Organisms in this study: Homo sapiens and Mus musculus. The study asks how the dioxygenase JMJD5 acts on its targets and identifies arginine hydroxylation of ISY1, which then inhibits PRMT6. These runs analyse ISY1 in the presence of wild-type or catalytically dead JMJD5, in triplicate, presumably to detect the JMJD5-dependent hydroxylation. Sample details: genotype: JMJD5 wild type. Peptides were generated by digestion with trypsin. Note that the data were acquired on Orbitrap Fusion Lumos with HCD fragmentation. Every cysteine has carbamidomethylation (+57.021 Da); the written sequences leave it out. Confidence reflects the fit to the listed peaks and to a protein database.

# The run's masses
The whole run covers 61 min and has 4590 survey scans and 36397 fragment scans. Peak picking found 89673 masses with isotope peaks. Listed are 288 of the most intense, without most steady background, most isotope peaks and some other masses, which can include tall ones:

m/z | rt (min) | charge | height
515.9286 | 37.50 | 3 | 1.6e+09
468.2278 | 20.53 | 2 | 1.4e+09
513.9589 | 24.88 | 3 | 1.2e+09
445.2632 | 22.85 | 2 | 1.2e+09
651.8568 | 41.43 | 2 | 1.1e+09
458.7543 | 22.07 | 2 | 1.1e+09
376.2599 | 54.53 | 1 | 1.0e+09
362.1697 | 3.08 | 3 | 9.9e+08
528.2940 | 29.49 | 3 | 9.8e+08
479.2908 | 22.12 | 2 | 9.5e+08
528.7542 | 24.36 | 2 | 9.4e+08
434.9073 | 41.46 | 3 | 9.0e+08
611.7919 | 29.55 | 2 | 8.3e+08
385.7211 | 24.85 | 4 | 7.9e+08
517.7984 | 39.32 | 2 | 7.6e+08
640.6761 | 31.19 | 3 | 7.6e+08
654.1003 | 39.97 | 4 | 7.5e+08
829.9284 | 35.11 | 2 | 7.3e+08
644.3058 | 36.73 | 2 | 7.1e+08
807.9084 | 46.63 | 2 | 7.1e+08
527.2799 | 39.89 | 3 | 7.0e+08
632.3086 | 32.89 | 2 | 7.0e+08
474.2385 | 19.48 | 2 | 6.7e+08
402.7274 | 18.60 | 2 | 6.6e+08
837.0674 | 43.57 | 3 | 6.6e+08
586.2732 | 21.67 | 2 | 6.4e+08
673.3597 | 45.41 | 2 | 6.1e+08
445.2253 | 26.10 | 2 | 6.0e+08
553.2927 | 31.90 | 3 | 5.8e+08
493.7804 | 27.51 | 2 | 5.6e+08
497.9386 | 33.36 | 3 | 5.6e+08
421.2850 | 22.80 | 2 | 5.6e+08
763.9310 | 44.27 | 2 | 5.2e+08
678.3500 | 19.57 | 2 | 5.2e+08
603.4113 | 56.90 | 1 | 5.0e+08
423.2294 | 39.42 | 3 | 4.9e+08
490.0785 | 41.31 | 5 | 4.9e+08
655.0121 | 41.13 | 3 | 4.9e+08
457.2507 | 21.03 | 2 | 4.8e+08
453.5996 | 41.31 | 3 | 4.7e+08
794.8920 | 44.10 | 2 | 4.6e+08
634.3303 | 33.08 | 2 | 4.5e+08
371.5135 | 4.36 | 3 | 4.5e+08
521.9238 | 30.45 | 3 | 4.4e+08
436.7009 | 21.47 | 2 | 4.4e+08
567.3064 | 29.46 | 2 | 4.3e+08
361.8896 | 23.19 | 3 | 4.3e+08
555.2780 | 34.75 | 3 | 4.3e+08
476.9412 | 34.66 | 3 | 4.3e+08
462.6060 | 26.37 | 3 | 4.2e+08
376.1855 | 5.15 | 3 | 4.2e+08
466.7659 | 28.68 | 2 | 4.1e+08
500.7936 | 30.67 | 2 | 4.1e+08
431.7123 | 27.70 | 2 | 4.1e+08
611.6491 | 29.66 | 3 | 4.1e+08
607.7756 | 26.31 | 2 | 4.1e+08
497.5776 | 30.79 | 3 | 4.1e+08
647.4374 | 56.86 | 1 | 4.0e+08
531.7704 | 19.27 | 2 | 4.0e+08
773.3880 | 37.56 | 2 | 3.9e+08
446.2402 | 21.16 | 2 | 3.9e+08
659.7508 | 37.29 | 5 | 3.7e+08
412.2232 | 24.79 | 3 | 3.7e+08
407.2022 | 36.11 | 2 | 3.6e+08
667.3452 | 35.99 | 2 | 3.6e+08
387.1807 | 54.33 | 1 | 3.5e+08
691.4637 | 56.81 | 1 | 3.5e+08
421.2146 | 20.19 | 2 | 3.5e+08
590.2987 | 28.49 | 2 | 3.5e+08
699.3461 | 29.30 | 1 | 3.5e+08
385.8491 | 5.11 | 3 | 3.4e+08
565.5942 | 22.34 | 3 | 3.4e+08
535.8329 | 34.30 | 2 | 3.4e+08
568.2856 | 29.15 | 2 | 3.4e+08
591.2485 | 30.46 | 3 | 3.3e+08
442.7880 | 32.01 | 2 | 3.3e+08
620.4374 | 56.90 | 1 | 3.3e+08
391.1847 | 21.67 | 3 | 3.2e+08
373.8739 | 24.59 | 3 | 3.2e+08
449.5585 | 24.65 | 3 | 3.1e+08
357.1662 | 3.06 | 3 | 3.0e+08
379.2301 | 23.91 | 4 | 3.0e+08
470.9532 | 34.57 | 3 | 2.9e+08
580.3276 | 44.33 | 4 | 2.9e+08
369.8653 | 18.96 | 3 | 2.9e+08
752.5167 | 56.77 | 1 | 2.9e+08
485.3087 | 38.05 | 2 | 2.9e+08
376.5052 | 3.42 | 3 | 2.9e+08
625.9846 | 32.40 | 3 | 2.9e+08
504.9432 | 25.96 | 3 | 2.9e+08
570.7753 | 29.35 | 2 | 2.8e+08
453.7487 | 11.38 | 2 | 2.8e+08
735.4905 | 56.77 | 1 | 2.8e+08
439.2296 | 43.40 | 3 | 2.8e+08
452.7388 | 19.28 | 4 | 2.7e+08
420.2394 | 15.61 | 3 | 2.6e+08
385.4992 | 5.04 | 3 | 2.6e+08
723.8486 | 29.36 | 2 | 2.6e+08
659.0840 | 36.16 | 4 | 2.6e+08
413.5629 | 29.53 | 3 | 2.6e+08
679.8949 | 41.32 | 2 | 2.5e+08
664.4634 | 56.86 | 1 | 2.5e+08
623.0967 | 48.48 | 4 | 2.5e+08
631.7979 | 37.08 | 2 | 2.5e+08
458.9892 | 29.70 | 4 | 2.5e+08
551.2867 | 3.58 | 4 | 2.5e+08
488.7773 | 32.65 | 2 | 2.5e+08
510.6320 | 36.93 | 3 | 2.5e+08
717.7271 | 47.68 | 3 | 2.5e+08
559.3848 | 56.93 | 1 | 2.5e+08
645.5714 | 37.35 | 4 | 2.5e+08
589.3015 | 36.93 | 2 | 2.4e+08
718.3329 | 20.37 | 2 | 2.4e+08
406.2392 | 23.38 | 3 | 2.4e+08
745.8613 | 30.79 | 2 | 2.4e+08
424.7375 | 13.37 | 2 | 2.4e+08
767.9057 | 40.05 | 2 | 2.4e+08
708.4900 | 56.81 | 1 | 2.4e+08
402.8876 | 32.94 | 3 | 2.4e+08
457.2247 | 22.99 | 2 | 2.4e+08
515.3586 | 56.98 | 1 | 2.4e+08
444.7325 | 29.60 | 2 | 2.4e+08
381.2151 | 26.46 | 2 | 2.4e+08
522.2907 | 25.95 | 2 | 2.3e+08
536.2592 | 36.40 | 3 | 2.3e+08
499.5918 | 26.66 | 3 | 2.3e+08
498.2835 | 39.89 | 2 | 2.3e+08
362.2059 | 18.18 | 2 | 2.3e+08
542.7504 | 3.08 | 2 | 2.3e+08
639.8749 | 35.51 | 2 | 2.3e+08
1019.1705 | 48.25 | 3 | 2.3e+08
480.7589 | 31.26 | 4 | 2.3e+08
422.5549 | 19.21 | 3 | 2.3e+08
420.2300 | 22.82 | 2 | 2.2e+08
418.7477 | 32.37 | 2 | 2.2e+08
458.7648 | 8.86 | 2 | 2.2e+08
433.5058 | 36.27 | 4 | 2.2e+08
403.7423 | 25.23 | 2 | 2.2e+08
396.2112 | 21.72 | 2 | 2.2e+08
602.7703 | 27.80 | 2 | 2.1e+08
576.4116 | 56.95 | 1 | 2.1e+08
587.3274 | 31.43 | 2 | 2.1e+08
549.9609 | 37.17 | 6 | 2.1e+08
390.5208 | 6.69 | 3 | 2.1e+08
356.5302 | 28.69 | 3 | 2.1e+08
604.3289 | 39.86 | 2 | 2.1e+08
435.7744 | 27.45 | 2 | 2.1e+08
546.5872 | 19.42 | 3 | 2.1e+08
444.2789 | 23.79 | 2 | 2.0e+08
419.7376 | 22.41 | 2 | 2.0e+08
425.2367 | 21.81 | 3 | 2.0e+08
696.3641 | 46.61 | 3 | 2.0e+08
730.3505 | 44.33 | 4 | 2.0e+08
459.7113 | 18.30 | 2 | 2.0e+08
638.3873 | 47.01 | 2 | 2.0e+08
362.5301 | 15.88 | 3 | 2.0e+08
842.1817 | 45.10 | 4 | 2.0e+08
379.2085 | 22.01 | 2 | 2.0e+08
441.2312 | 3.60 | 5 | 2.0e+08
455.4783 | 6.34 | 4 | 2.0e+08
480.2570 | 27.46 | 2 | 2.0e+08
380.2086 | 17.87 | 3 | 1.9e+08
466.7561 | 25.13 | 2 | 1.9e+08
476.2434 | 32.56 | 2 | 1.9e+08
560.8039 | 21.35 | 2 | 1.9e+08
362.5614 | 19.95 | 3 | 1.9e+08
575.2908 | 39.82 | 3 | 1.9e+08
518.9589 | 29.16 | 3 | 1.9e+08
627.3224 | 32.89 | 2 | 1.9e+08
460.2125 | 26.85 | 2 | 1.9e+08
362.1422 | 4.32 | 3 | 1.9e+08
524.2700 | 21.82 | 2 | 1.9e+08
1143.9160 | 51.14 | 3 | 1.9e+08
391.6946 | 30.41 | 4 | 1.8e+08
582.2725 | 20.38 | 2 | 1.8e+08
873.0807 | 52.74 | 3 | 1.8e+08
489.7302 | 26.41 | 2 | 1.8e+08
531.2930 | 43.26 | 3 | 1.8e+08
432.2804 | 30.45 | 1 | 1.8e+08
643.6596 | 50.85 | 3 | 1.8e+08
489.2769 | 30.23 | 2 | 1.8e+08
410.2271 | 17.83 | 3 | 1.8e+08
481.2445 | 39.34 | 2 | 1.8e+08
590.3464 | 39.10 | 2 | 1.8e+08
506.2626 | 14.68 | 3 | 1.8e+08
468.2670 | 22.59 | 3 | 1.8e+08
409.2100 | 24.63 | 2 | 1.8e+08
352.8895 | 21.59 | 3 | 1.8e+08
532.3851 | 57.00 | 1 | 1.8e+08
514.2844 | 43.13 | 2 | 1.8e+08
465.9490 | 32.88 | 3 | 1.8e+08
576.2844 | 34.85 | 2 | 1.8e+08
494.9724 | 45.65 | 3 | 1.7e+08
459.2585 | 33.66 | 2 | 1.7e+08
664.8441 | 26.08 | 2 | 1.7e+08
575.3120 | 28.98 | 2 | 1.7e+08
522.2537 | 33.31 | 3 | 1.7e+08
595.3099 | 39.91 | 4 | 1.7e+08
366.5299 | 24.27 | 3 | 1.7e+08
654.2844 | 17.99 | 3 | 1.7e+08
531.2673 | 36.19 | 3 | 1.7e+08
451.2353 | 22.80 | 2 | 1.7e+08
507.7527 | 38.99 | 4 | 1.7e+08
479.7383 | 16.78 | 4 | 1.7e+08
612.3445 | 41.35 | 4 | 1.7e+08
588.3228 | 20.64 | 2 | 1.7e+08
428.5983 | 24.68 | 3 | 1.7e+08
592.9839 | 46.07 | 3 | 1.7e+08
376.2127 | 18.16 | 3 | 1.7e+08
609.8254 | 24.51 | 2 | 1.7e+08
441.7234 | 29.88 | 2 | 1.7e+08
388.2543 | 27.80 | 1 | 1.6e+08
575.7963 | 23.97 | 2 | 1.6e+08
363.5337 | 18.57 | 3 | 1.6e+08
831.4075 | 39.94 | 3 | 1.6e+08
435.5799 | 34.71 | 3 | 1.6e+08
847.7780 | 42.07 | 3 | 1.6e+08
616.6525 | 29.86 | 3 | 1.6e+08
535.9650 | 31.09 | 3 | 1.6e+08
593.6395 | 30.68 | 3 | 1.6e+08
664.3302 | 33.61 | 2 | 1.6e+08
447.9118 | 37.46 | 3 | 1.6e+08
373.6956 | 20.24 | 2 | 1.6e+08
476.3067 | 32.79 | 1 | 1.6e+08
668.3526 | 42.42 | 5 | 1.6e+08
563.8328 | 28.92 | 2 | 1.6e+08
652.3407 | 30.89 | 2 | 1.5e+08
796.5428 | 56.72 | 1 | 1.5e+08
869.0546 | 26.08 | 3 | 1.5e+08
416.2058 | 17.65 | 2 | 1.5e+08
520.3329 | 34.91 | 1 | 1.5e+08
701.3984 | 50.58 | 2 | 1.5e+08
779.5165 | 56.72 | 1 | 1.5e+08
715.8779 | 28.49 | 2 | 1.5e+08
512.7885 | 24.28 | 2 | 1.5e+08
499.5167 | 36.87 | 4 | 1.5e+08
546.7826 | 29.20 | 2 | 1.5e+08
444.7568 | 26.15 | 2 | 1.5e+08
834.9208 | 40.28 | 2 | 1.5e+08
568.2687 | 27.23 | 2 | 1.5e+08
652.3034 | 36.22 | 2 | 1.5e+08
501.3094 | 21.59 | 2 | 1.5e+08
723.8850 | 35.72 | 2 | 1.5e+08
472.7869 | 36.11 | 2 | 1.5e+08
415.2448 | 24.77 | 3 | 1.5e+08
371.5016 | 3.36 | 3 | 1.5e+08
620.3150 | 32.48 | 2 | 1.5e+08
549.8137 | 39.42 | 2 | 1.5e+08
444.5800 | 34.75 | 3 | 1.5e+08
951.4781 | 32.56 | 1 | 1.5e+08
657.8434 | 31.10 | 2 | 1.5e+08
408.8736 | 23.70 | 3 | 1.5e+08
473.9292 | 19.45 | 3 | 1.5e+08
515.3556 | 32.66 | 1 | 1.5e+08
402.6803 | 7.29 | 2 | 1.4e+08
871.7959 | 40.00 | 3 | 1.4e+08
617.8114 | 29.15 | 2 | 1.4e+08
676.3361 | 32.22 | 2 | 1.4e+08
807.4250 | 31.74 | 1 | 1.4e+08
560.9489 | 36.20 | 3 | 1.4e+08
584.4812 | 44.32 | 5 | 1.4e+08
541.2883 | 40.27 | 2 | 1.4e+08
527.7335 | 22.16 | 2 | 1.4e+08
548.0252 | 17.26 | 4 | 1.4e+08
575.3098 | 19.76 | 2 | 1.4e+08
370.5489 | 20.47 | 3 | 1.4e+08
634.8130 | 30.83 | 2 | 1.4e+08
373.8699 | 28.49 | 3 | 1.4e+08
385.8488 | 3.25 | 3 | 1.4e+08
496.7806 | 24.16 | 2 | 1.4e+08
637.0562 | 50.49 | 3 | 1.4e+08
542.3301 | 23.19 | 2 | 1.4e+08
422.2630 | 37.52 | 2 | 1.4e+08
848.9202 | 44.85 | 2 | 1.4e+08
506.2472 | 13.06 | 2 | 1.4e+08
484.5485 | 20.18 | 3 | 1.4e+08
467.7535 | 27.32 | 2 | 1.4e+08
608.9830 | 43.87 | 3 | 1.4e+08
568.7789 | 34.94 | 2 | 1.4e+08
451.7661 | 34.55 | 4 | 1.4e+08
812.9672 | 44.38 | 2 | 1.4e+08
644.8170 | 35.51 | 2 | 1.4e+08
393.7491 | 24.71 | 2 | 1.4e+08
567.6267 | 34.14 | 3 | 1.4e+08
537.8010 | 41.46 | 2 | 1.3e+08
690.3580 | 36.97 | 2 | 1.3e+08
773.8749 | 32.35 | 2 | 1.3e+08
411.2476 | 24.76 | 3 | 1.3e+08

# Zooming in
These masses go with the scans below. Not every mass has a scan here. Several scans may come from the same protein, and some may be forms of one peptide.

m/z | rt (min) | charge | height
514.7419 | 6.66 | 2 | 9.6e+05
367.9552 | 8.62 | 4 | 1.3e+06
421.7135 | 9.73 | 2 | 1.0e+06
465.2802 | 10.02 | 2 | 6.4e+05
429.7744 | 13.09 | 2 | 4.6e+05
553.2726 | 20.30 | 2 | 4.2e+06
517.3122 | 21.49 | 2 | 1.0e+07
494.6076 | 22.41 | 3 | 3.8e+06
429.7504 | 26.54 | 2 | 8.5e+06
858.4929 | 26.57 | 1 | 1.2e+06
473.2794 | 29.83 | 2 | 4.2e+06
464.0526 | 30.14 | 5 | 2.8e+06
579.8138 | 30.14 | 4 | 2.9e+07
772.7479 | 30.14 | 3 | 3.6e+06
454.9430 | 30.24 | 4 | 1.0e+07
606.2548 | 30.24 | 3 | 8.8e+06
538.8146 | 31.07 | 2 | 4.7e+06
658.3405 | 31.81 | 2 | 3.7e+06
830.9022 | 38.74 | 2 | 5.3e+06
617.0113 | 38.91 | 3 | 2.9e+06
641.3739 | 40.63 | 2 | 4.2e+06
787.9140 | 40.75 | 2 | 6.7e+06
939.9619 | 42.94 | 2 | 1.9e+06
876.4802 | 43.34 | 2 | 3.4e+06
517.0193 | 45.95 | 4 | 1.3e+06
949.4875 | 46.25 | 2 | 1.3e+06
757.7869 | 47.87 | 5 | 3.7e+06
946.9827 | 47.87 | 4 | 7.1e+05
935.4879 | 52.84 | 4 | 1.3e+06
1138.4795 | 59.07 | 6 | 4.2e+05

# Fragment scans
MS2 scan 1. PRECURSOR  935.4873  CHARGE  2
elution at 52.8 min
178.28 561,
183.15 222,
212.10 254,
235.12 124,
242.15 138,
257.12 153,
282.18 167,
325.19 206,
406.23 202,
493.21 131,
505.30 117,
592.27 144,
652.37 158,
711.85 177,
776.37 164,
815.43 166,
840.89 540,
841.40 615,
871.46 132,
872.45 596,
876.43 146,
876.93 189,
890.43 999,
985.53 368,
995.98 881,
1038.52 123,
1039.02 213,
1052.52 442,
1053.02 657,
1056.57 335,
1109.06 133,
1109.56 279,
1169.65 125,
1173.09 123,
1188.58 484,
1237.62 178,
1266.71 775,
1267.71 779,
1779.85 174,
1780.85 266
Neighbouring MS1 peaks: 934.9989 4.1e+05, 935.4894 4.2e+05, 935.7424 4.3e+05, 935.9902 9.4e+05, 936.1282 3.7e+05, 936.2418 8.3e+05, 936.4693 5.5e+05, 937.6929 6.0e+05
First choice: none found
Some peaks fit a peptide that may have been co-isolated: GQSTDRLLSTEPHEEVPNILQQPLALGYFVSTAK (4+), giving y4+ 406.23 | y5+ 505.30 | y6+ 652.37 | y7+ 815.43 | b8+ 871.46 | y8+ 872.45 | y9+ 985.53 | y10+ 1056.57 | y11+ 1169.65 | b11+ 1188.58 | y12+ 1266.71 | b16+ 1779.85

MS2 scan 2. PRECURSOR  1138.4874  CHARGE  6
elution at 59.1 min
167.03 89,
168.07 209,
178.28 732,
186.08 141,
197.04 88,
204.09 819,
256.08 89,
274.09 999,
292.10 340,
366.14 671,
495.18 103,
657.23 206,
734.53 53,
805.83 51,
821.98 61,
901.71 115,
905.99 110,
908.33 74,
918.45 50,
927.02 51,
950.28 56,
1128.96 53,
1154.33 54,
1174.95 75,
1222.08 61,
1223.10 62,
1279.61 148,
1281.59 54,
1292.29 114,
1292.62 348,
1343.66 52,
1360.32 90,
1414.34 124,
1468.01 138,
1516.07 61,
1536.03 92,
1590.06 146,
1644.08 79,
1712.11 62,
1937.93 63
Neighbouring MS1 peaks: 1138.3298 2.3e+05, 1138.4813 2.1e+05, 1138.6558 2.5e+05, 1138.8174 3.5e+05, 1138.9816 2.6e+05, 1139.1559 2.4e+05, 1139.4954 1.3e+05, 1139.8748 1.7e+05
First choice: unassigned

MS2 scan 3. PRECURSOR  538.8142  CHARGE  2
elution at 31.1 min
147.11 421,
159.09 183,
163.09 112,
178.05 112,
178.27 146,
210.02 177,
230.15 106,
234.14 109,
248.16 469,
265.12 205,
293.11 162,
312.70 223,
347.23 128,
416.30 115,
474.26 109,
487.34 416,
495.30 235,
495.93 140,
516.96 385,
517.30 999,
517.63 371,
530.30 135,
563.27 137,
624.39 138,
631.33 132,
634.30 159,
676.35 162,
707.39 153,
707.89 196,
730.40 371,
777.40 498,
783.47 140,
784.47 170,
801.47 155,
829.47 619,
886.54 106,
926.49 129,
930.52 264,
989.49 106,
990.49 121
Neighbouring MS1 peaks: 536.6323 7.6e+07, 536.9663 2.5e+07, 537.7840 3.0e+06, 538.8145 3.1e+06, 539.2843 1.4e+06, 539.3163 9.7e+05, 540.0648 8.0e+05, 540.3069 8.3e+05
First choice: (carb)-FANRVVVTK
Confidence in the match: 0.85
Close rivals: -
Peak identities: y1+ 147.11 | a1+ 163.09 | y2-H2O+ 230.15 | y2+ 248.16 | y3+ 347.23 | prec-NH3++ 530.30 | b5+ 631.33 | b6+ 730.40 | a7+ 801.47 | b7+ 829.47 | y8+ 886.54 | b8+ 930.52

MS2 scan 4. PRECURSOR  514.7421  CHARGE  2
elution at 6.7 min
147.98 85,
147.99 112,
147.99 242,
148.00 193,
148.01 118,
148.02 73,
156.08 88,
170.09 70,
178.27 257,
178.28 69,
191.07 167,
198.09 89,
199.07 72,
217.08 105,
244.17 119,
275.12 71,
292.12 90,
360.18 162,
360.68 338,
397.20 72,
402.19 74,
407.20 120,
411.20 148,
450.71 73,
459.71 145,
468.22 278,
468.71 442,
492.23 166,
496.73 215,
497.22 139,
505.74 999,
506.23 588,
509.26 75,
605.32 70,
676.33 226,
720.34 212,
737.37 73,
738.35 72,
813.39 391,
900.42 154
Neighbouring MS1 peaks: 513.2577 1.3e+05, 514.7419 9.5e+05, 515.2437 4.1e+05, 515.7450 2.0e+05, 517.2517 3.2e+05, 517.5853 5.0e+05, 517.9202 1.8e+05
First choice: QSHRIDTDG
Confidence in the match: 0.99
Close rivals: -
Peak identities: y2+ 191.07 | b2-H2O+ 198.09 | b2-NH3+ 199.07 | internal DT 217.08 | y3+ 292.12 | b6-H2O++ 360.18 | b6-NH3++ 360.68 | y7++ 407.20 | b7-NH3++ 411.20 | y8++ 450.71 | b8-H2O++ 468.22 | b8-NH3++ 468.71 | b4-NH3+ 492.23 | prec-H2O++ 505.74 | prec-NH3++ 506.23 | b4+ 509.26 | b5-NH3+ 605.32 | y6+ 676.33 | b6-NH3+ 720.34 | b6+ 737.37 | y7+ 813.39 | y8+ 900.42

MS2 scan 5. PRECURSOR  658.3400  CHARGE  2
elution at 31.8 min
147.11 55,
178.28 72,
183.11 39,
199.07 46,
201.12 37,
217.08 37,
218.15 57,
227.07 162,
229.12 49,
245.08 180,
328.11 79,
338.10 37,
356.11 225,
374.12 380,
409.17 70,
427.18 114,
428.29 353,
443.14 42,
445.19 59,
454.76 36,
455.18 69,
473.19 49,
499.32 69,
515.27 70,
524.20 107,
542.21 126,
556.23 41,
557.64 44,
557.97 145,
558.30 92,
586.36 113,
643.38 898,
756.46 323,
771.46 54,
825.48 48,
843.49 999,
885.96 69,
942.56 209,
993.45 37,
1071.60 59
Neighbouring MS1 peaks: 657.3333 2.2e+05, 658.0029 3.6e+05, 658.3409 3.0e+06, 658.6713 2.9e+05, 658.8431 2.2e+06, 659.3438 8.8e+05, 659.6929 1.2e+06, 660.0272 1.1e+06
First choice: EDEVSIGSAPLAK
Confidence in the match: 0.99
Close rivals: -
Peak identities: y1+ 147.11 | y2-NH3+ 201.12 | a2+ 217.08 | y2+ 218.15 | b2-H2O+ 227.07 | internal EV 229.12 | b2+ 245.08 | b3-H2O+ 356.11 | b3+ 374.12 | y4+ 428.29 | a4+ 445.19 | b4-H2O+ 455.18 | b4+ 473.19 | y5+ 499.32 | b5-H2O+ 542.21 | y6+ 586.36 | y7+ 643.38 | y8+ 756.46 | y9-H2O+ 825.48 | y9+ 843.49 | y10+ 942.56 | y11+ 1071.60

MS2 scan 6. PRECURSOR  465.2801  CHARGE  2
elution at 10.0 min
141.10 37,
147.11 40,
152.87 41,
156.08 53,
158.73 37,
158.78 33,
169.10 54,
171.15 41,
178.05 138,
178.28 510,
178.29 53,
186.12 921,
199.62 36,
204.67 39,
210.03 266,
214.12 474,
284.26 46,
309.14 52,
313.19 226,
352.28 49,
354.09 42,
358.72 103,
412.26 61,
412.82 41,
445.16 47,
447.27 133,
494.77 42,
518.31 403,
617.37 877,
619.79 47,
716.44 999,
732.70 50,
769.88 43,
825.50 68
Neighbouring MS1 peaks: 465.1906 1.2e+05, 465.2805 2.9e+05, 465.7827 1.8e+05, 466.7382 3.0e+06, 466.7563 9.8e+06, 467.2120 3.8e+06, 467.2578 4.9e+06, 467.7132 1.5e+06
First choice: NVVVAGRSK
Confidence in the match: 0.99
Close rivals: -
Peak identities: y1+ 147.11 | a2+ 186.12 | b2+ 214.12 | b3+ 313.19 | y7++ 358.72 | b4+ 412.26 | y4+ 447.27 | y5+ 518.31 | y6+ 617.37 | y7+ 716.44

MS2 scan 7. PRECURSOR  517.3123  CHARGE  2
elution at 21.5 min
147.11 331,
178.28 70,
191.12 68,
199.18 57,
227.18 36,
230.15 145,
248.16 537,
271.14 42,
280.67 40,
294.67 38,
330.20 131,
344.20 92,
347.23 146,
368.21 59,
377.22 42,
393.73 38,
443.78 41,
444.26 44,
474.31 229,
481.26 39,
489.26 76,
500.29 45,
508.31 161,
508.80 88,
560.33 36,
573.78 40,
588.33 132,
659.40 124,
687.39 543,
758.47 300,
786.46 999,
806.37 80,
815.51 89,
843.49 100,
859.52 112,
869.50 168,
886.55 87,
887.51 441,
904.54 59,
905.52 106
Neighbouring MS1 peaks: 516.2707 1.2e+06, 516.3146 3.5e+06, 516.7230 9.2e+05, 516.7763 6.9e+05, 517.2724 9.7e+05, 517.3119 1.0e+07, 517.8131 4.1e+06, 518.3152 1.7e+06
Compared with scan 3, this peptide measures about 43.00 Da lighter. The peaks in common include that scan's y1+, y2+, y3+ and y8+. Shifted by that mass: scan 3's b5+ to 588.33, b6+ to 687.39, b7+ to 786.46, b8+ to 887.51.
First choice: FANRVVVTK
Confidence in the match: 0.99
Close rivals: -
Peak identities: y1+ 147.11 | a2+ 191.12 | y2-H2O+ 230.15 | y2+ 248.16 | b5++ 294.67 | y3-NH3+ 330.20 | b6++ 344.20 | y3+ 347.23 | b7++ 393.73 | y8++ 443.78 | b8++ 444.26 | b4+ 489.26 | prec-H2O++ 508.31 | prec-NH3++ 508.80 | a5+ 560.33 | b5+ 588.33 | a6+ 659.40 | b6+ 687.39 | a7+ 758.47 | b7+ 786.46 | y7+ 815.51 | a8+ 859.52 | b8-H2O+ 869.50 | y8+ 886.55 | b8+ 887.51

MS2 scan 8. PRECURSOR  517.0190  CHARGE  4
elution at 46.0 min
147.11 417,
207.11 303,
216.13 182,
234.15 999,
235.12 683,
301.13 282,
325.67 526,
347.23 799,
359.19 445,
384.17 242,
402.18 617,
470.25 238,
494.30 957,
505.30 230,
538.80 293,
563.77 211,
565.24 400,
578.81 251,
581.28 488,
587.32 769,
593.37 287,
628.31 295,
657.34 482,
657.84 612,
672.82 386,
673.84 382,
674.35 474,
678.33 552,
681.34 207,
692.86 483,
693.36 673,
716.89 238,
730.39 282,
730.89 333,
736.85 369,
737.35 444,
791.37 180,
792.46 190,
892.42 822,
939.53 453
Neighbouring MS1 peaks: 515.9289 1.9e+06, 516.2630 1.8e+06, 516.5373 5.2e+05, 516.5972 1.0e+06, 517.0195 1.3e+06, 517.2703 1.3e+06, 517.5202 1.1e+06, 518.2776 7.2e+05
First choice: TYHYLVDPHFAQVFLSK
Confidence in the match: 0.85
Close rivals: TYHYLVDPHFAQVFISK 0.10
Mass alone cannot separate the I and L versions.
Peak identities, taking the likeliest candidate: y1+ 147.11 | y2-H2O+ 216.13 | y2+ 234.15 | internal PH 235.12 | internal YH 301.13 | y3+ 347.23 | b3-H2O+ 384.17 | b3+ 402.18 | y4+ 494.30 | y9++ 538.80 | b9++ 563.77 | b4+ 565.24 | y10-NH3++ 578.81 | internal PHFAQ 581.28 | y10++ 587.32 | y5+ 593.37 | b11++ 672.82 | b5+ 678.33 | b12++ 736.85 | b12++ isotope 737.35 | y7+ 792.46 | b7+ 892.42 | y8+ 939.53

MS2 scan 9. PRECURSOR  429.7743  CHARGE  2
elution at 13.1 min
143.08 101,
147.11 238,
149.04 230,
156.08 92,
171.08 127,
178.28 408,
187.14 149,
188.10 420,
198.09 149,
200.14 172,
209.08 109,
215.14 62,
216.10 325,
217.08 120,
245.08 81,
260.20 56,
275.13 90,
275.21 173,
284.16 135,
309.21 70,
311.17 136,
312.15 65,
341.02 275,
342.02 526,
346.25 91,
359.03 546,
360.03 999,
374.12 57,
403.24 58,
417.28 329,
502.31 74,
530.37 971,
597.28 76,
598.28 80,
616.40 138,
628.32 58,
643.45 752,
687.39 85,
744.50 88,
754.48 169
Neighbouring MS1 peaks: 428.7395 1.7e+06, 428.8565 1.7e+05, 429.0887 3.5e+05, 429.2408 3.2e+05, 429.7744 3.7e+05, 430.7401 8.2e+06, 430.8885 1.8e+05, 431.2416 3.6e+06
First choice: NTLLAAKK
Confidence in the match: 0.50
Close rivals: NTIIAAKK 0.50
Mass alone cannot separate the I and L versions.
Peak identities, taking the likeliest candidate: internal AA 143.08 | y1+ 147.11 | internal TL-CO 187.14 | a2+ 188.10 | b2-H2O+ 198.09 | internal AK 200.14 | internal TL 215.14 | b2+ 216.10 | y2+ 275.21 | b3-H2O+ 311.17 | b3-NH3+ 312.15 | y3+ 346.25 | y4+ 417.28 | y5+ 530.37 | y6+ 643.45 | y7+ 744.50

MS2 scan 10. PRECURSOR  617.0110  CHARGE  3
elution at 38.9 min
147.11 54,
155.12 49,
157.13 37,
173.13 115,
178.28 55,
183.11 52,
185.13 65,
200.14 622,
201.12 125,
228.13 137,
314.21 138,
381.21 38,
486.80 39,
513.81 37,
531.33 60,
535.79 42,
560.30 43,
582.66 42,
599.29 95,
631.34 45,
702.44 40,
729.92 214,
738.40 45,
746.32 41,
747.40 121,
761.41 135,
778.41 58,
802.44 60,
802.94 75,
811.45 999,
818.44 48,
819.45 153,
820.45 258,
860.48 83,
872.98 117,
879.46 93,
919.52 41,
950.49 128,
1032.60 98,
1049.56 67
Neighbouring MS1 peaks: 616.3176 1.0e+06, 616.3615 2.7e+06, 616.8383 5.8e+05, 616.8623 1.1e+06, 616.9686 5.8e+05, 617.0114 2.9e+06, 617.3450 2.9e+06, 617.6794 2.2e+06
First choice: NIYTIREVVTEIRDK
Confidence in the match: 0.99
Close rivals: -
Peak identities: y1+ 147.11 | internal VT-CO 173.13 | internal VT-H2O 183.11 | a2+ 200.14 | internal VT 201.12 | b2+ 228.13 | y4+ 531.33 | y9-H2O++ 535.79 | y12++ 729.92 | y6+ 761.41 | y13-H2O++ 802.44 | y13-NH3++ 802.94 | y13++ 811.45 | y7+ 860.48

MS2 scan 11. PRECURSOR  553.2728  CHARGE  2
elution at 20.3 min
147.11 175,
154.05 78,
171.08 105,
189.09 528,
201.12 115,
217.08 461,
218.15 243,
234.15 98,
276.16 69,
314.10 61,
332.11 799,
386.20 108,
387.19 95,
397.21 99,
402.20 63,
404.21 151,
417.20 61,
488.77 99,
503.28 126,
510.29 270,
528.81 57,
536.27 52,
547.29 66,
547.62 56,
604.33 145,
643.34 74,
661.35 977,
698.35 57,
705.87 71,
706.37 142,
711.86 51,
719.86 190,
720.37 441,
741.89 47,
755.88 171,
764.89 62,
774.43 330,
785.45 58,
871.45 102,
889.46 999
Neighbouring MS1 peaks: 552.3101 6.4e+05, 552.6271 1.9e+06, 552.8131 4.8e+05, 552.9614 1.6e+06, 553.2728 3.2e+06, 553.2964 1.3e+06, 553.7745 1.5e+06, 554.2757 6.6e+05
First choice: SEDLGTVQEK
Confidence in the match: 0.99
Close rivals: -
Peak identities: y1+ 147.11 | a2+ 189.09 | internal TV 201.12 | b2+ 217.08 | y2+ 276.16 | b3-H2O+ 314.10 | b3+ 332.11 | y3-H2O+ 386.20 | y3-NH3+ 387.19 | y3+ 404.21 | y4+ 503.28 | y5+ 604.33 | y6-H2O+ 643.34 | y6+ 661.35 | y7+ 774.43 | y8-H2O+ 871.45 | y8+ 889.46

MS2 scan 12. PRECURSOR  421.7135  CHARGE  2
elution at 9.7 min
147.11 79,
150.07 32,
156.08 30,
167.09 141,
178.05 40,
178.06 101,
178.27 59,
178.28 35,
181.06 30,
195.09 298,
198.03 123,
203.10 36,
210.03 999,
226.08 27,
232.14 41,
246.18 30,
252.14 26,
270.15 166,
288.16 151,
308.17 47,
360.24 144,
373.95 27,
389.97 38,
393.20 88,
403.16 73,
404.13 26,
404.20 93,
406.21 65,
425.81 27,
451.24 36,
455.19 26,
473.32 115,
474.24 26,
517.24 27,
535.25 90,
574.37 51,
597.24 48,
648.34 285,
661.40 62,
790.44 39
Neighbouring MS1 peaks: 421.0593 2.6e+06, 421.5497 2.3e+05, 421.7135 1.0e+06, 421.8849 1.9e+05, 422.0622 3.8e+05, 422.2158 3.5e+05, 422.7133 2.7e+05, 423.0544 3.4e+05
First choice: GHLECVK
Confidence in the match: 0.99
Close rivals: -
Peak identities: y1+ 147.11 | a2+ 167.09 | b2+ 195.09 | y2+ 246.18 | b3+ 308.17 | y6++ 393.20 | internal LEC 403.16 | y3+ 406.21 | y4-H2O+ 517.24 | y4+ 535.25 | b5+ 597.24 | y5+ 648.34

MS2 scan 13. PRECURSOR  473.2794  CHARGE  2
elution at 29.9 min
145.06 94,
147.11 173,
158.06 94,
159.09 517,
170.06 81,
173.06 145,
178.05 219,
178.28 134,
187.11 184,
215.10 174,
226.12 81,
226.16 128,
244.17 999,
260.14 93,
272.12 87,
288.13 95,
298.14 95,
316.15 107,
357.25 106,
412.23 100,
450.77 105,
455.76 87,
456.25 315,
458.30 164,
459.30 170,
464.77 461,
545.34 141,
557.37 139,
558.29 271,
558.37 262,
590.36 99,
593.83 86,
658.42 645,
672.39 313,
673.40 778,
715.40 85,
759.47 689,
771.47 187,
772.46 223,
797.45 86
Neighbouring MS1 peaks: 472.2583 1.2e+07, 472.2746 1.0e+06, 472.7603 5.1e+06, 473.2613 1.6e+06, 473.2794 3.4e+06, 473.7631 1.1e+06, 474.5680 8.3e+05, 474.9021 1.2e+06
First choice: WTLERLK
Confidence in the match: 0.98
Close rivals: -
Peak identities: y1+ 147.11 | imm. W 159.09 | a2+ 260.14 | b2+ 288.13 | prec-NH3++ 464.77 | y4+ 545.34 | y5+ 658.42 | y6+ 759.47

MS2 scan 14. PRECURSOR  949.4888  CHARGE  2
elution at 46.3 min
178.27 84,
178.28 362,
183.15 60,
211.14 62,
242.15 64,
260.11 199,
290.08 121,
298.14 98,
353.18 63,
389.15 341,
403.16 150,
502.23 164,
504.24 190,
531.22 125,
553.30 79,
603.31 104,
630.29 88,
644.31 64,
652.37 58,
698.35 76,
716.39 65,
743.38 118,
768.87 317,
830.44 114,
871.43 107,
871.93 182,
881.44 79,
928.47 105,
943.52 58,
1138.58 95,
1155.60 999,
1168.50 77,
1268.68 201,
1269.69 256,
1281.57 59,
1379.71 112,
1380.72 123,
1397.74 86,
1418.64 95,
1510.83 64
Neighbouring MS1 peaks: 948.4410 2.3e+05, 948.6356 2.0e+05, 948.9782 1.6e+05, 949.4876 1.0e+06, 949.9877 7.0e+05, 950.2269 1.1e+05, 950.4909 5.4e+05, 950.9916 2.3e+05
First choice: VCELQLPDINLVNDQK
Confidence in the match: 0.99
Close rivals: -
Peak identities: internal LP-CO 183.15 | internal LP 211.14 | internal LQ 242.15 | b2+ 260.11 | internal CE 290.08 | b3+ 389.15 | internal CEL 403.16 | b4+ 502.23 | y4+ 504.24 | internal CELQ 531.22 | internal PDINL 553.30 | y5+ 603.31 | b5+ 630.29 | internal PDINLV 652.37 | y6+ 716.39 | b6+ 743.38 | y7+ 830.44 | y8+ 943.52 | y10-NH3+ 1138.58 | y10+ 1155.60 | y11+ 1268.68 | y11+ isotope 1269.69 | y12-NH3+ 1379.71 | y12-NH3+ isotope 1380.72

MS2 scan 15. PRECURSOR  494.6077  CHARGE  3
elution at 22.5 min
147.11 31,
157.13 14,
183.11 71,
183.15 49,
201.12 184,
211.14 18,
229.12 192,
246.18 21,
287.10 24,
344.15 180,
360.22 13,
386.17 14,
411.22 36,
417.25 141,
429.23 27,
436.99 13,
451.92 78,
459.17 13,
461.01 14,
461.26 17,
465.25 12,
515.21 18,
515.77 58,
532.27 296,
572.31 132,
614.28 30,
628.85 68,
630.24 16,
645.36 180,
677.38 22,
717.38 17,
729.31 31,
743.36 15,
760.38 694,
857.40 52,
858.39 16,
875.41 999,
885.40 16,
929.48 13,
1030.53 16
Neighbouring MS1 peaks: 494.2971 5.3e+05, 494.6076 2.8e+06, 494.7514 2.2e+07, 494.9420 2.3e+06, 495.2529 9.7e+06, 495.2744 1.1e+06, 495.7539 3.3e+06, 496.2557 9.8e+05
First choice: AGPILTNTNRAPEK
Confidence in the match: 0.90
Close rivals: -
Peak identities: y1+ 147.11 | y12+++ 451.92 | y8++ 465.25 | y9++ 515.77 | y10++ 572.31 | y11++ 628.85 | y12++ 677.38 | y8+ 929.48 | y9+ 1030.53
Likely interfering peptide: IDDIDGNVK (2+), giving b2+ 229.12 | y2+ 246.18 | b3+ 344.15 | y3+ 360.22 | y4+ 417.25 | y5+ 532.27 | y6+ 645.36 | y7+ 760.38 | y8+ 875.41

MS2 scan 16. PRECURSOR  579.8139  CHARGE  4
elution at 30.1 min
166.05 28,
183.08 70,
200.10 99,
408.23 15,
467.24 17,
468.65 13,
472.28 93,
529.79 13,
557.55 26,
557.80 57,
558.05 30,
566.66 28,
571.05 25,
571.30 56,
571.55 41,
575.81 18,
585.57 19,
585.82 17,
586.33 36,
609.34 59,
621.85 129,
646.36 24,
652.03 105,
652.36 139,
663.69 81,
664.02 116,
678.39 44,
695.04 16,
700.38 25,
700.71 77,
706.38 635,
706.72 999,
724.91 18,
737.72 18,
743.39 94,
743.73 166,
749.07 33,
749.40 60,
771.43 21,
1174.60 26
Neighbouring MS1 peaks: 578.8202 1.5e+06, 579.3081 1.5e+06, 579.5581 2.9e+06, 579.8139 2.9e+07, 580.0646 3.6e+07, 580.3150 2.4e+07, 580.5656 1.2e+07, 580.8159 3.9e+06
First choice: AQYQQRWLAIDANARREVK
Confidence in the match: 0.99
Close rivals: -
Peak identities: b2-NH3+ 183.08 | b2+ 200.10 | y8++ 472.28 | y9++ 529.79 | y14+++ 566.66 | y10++ 586.33 | y15+++ 609.34 | y11++ 621.85 | y16+++ 652.03 | y16+++ isotope 652.36 | y12++ 678.39 | y17+++ 706.38 | y17+++ isotope 706.72 | y18+++ 749.07 | y18+++ isotope 749.40 | y13++ 771.43

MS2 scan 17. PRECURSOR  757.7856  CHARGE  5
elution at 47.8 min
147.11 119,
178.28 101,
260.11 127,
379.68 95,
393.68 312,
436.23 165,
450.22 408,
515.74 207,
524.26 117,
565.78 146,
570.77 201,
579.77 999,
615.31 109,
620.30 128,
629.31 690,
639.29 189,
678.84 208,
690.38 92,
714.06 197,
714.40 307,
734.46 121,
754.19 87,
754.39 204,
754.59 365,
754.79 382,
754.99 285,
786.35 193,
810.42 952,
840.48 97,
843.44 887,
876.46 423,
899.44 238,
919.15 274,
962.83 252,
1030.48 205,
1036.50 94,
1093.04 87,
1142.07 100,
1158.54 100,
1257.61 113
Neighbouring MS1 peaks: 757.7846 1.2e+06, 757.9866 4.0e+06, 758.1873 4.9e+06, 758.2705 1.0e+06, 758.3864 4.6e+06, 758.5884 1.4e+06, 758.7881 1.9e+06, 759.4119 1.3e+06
First choice: ESERHFIMQVVCEATQCPDTRVRVAALQNLVK
Confidence in the match: 0.90
Close rivals: -
Peak identities: y1+ 147.11 | internal MQ 260.11 | b6++ 393.68 | b7++ 450.22 | b8++ 515.74 | b9-H2O++ 570.77 | b9++ 579.77 | b10-H2O++ 620.30 | b10++ 629.31 | b5+ 639.29 | b11++ 678.84 | y18+++ 690.38 | y19+++ 714.06 | y19+++ isotope 714.40 | y13++ 734.46 | prec-H2O^5 754.19 | prec-NH3^5 754.39 | prec-NH3^5 isotope 754.59 | prec-NH3^5 2nd isotope 754.79 | prec-NH3^5 3rd isotope 754.99 | b6+ 786.35 | y21+++ 810.42 | y22+++ 843.44 | y23+++ 876.46 | b7+ 899.44 | y24+++ 919.15 | y25+++ 962.83 | b8+ 1030.48 | b9+ 1158.54 | b10+ 1257.61

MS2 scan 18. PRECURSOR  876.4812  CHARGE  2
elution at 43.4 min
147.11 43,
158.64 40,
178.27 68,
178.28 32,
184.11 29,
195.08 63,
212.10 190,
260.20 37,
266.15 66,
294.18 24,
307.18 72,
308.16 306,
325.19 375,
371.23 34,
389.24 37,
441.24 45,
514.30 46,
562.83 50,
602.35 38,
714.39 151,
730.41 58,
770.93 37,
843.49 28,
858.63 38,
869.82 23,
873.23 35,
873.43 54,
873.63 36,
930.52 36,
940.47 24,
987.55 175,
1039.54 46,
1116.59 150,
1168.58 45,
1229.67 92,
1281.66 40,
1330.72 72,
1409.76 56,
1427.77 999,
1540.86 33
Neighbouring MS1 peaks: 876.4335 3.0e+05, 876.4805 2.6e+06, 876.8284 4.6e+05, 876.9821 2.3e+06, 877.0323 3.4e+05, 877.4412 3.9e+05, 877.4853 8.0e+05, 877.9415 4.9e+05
First choice: NPLPTLEGSIQNVELK
Confidence in the match: 0.99
Close rivals: -
Peak identities: y1+ 147.11 | a2+ 184.11 | b2-NH3+ 195.08 | b2+ 212.10 | y2+ 260.20 | b3-H2O+ 307.18 | b3-NH3+ 308.16 | b3+ 325.19 | y3-H2O+ 371.23 | y3+ 389.24 | internal PTLE 441.24 | y5+ 602.35 | y13++ 714.39 | y6+ 730.41 | y14++ 770.93 | y7+ 843.49 | y8+ 930.52 | y9+ 987.55 | y10+ 1116.59 | y11+ 1229.67 | y12+ 1330.72 | y13-H2O+ 1409.76 | y13+ 1427.77 | y14+ 1540.86

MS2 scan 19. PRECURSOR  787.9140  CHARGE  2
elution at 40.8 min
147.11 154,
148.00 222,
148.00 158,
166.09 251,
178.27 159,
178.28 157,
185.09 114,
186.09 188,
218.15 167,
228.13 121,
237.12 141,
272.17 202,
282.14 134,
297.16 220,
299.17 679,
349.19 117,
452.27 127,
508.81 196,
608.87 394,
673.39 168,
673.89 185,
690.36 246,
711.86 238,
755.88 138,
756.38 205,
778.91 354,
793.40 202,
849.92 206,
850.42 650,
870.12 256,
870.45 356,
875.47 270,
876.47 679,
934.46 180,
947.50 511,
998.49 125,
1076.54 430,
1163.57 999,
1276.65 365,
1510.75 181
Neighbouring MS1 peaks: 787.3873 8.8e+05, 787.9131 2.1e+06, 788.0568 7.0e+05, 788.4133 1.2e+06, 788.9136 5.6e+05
First choice: QGLLSEASVNNLMAK
Confidence in the match: 0.99
Close rivals: -
Peak identities: y1+ 147.11 | b2+ 186.09 | y2+ 218.15 | internal NL 228.13 | b3-NH3+ 282.14 | b3+ 299.17 | y3+ 349.19 | y6+ 690.36 | prec-H2O++ 778.91 | y8+ 876.47 | y9+ 947.50 | y10+ 1076.54 | y11+ 1163.57 | y12+ 1276.65

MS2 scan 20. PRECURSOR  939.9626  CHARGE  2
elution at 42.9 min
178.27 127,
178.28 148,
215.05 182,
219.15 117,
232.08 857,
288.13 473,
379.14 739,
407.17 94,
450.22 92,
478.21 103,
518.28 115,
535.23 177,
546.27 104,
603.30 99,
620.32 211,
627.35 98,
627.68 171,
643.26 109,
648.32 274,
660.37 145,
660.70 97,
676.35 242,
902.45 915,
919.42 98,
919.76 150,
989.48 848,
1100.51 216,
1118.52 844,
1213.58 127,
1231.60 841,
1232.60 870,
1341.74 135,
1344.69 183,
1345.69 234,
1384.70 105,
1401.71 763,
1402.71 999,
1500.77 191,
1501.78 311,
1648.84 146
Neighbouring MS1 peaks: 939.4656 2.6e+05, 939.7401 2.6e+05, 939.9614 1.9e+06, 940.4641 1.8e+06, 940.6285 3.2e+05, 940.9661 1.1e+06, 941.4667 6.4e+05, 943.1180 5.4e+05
First choice: ACFVGLIESPEGTEELK
Confidence in the match: 0.99
Close rivals: -
Peak identities: b2+ 232.08 | b3+ 379.14 | internal CFV 407.17 | a4+ 450.22 | b4+ 478.21 | y4+ 518.28 | b5+ 535.23 | a6+ 620.32 | internal PEGTEE 643.26 | b6+ 648.32 | y6+ 676.35 | y8+ 902.45 | y9+ 989.48 | y10-H2O+ 1100.51 | y10+ 1118.52 | y11+ 1231.60 | y11+ isotope 1232.60 | y12+ 1344.69 | y12+ isotope 1345.69 | y13+ 1401.71 | y13+ isotope 1402.71 | y14+ 1500.77 | y14+ isotope 1501.78

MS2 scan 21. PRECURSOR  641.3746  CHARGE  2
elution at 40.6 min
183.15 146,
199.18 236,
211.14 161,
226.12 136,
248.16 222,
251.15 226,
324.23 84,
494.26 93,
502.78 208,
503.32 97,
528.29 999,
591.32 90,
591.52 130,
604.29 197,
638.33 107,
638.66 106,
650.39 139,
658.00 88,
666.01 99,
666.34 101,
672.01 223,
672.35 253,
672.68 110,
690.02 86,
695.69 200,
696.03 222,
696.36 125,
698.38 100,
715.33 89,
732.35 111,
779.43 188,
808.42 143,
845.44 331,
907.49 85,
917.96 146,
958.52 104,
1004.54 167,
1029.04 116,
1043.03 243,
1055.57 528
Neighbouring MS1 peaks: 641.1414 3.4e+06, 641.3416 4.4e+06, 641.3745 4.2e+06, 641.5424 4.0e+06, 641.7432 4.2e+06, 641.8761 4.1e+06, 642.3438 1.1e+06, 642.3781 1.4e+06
First choice: LIPLLQGPSDTK
Confidence in the match: 0.99
Close rivals: -
Peak identities: internal IP-CO 183.15 | a2+ 199.18 | internal IP 211.14 | y2+ 248.16 | b3+ 324.23 | y10++ 528.29 | y6+ 604.29 | y7-NH3+ 715.33 | y7+ 732.35 | y8+ 845.44 | y9+ 958.52 | y10+ 1055.57
Likely interfering peptide: LHEVGHERDSLQRQLNTALPQEFAALTK (5+), giving b2+ 251.15 | y5+ 503.32 | y6+ 650.39 | y7+ 779.43 | y8+ 907.49 | y9+ 1004.54

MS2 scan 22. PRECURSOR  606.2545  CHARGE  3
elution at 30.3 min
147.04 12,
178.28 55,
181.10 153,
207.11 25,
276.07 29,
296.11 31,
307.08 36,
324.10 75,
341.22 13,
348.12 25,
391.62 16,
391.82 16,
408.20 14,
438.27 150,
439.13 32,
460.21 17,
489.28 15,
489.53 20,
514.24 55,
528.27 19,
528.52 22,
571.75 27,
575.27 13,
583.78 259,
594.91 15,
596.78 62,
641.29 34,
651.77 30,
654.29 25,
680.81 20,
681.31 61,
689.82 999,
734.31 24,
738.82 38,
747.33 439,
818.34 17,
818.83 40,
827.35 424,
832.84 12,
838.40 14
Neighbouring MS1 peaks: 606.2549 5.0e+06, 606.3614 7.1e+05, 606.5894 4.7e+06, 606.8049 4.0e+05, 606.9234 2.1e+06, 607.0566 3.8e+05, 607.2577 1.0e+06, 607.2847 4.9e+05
First choice: YCDPDSYHRRDFW
Confidence in the match: 0.90
Close rivals: -
Peak identities: internal CD 276.07 | a2+ 296.11 | b2+ 324.10 | b3+ 439.13 | y10+++ 460.21 | y8-NH3++ 575.27 | y8++ 583.78 | y9++ 641.29 | y10-H2O++ 680.81 | y10-NH3++ 681.31 | y10++ 689.82 | y11-NH3++ 738.82 | y11++ 747.33 | y12-H2O++ 818.34 | y12-NH3++ 818.83 | y12++ 827.35

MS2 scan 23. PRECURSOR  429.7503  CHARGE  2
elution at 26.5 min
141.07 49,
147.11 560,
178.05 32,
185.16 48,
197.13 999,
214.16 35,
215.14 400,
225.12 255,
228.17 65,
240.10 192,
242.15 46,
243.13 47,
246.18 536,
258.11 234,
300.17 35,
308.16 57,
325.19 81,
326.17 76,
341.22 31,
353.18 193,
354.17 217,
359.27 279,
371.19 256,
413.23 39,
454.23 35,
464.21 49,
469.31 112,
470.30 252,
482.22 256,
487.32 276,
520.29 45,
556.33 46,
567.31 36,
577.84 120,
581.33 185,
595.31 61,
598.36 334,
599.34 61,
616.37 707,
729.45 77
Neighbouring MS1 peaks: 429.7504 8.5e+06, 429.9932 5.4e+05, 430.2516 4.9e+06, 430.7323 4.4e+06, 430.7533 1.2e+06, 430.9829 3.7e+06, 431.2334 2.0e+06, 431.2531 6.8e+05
First choice: ELEQIVK
Confidence in the match: 0.99
Close rivals: -
Peak identities: y1+ 147.11 | internal QI-CO 214.16 | a2+ 215.14 | b2-H2O+ 225.12 | y2-H2O+ 228.17 | internal EQ-H2O 240.10 | internal QI 242.15 | b2+ 243.13 | y2+ 246.18 | internal EQ 258.11 | y5-NH3++ 300.17 | internal QIV 341.22 | internal LEQ-H2O 353.18 | b3-H2O+ 354.17 | y3+ 359.27 | internal LEQ 371.19 | y4-H2O+ 469.31 | y4-NH3+ 470.30 | b4-H2O+ 482.22 | y4+ 487.32 | b5-H2O+ 595.31 | y5-H2O+ 598.36 | y5-NH3+ 599.34 | y5+ 616.37 | y6+ 729.45

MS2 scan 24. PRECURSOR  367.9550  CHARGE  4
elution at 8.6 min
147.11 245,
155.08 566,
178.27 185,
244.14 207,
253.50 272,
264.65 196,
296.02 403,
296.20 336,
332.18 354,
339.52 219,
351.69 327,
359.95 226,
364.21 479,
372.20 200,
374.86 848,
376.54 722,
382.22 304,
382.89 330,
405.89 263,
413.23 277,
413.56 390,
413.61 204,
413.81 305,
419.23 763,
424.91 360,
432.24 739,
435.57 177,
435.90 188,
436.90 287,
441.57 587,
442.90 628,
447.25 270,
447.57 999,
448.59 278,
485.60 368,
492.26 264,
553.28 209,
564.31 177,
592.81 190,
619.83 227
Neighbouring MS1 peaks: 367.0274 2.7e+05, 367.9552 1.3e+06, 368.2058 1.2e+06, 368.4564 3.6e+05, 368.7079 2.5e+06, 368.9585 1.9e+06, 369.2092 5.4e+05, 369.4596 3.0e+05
First choice: RSQRSSYTRLSK
Confidence in the match: 0.99
Close rivals: -
Peak identities: y1+ 147.11 | b2+ 244.14 | b4++ 264.65 | b6++ 351.69 | b3+ 372.20 | b9+++ 374.86 | b11+++ 441.57 | b9-NH3++ 553.28

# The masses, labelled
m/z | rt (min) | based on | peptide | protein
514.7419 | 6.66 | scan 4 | QSHRIDTDG | DNAJC11
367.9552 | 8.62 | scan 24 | RSQRSSYTRLSK | KIDINS220
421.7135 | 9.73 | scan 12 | GHLECVK | KIDINS220
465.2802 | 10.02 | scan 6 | NVVVAGRSK | MTHFD2L (or a close relative)
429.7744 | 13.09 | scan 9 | NTLLAAKK (I or L uncertain) | MTHFD2L (or a close relative)
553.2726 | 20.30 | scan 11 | SEDLGTVQEK | VPS13B
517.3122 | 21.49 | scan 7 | FANRVVVTK | U2AF2
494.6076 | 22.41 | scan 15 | AGPILTNTNRAPEK | VPS13B
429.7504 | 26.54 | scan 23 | ELEQIVK | SAV1
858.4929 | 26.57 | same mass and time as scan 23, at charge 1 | ELEQIVK | SAV1
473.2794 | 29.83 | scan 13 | WTLERLK | JMJD6
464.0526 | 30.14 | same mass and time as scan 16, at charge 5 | AQYQQRWLAIDANARREVK | KPNB1
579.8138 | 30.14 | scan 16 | AQYQQRWLAIDANARREVK | KPNB1
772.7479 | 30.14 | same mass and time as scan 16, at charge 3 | AQYQQRWLAIDANARREVK | KPNB1
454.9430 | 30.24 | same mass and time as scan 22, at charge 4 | YCDPDSYHRRDFW | U2AF2
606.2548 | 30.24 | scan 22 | YCDPDSYHRRDFW | U2AF2
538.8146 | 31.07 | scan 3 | (carb)-FANRVVVTK | U2AF2
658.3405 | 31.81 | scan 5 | EDEVSIGSAPLAK | VPS13B
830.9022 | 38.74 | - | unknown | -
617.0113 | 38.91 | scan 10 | NIYTIREVVTEIRDK | NOB1
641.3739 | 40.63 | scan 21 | LIPLLQGPSDTK | VPS13B
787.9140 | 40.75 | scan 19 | QGLLSEASVNNLMAK | MED24
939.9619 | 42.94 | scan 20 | ACFVGLIESPEGTEELK | MED24
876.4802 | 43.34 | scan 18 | NPLPTLEGSIQNVELK | VPS13B
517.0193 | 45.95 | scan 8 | TYHYLVDPHFAQVFLSK | VPS13B
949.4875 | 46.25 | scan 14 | VCELQLPDINLVNDQK | VPS13B
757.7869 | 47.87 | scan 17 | ESERHFIMQVVCEATQCPDTRVRVAALQNLVK | KPNB1
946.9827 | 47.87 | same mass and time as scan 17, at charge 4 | ESERHFIMQVVCEATQCPDTRVRVAALQNLVK | KPNB1
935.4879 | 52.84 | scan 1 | unknown | -
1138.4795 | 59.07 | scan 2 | unknown | -

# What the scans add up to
- Scans 3, 7 and 22: 2 peptides of Splicing factor U2AF 65 kDa subunit (U2AF2, P26368). These scans cover residues 454-475 of its 475 residues.
- Scans 5, 8, 11, 14, 15, 18 and 21: 7 peptides of Intermembrane lipid transfer protein VPS13B (VPS13B, Q7Z7G8). These scans cover residues 563-572, 844-859, 891-902, 995-1007, 2403-2418, 3370-3383 and 3992-4008 of its 4022 residues.
- Scans 6 and 9: 2 peptides of Bifunctional methylenetetrahydrofolate dehydrogenase/cyclohydrolase 2, mitochondrial (MTHFD2L, Q9H903). These scans cover residues 209-217 and 337-344 of its 347 residues. Each could also come from a close relative.
- Scans 12 and 24: 2 peptides of Kinase D-interacting substrate of 220 kDa (KIDINS220, Q9ULH0). These scans cover residues 181-187 and 1736-1747 of its 1771 residues.
- Scans 16 and 17: 2 peptides of Importin subunit beta-1 (KPNB1, Q14974). These scans cover residues 74-92 and 212-243 of its 876 residues.
- Scans 19 and 20: 2 peptides of Mediator of RNA polymerase II transcription subunit 24 (MED24, O75448). These scans cover residues 288-304 and 370-384 of its 989 residues.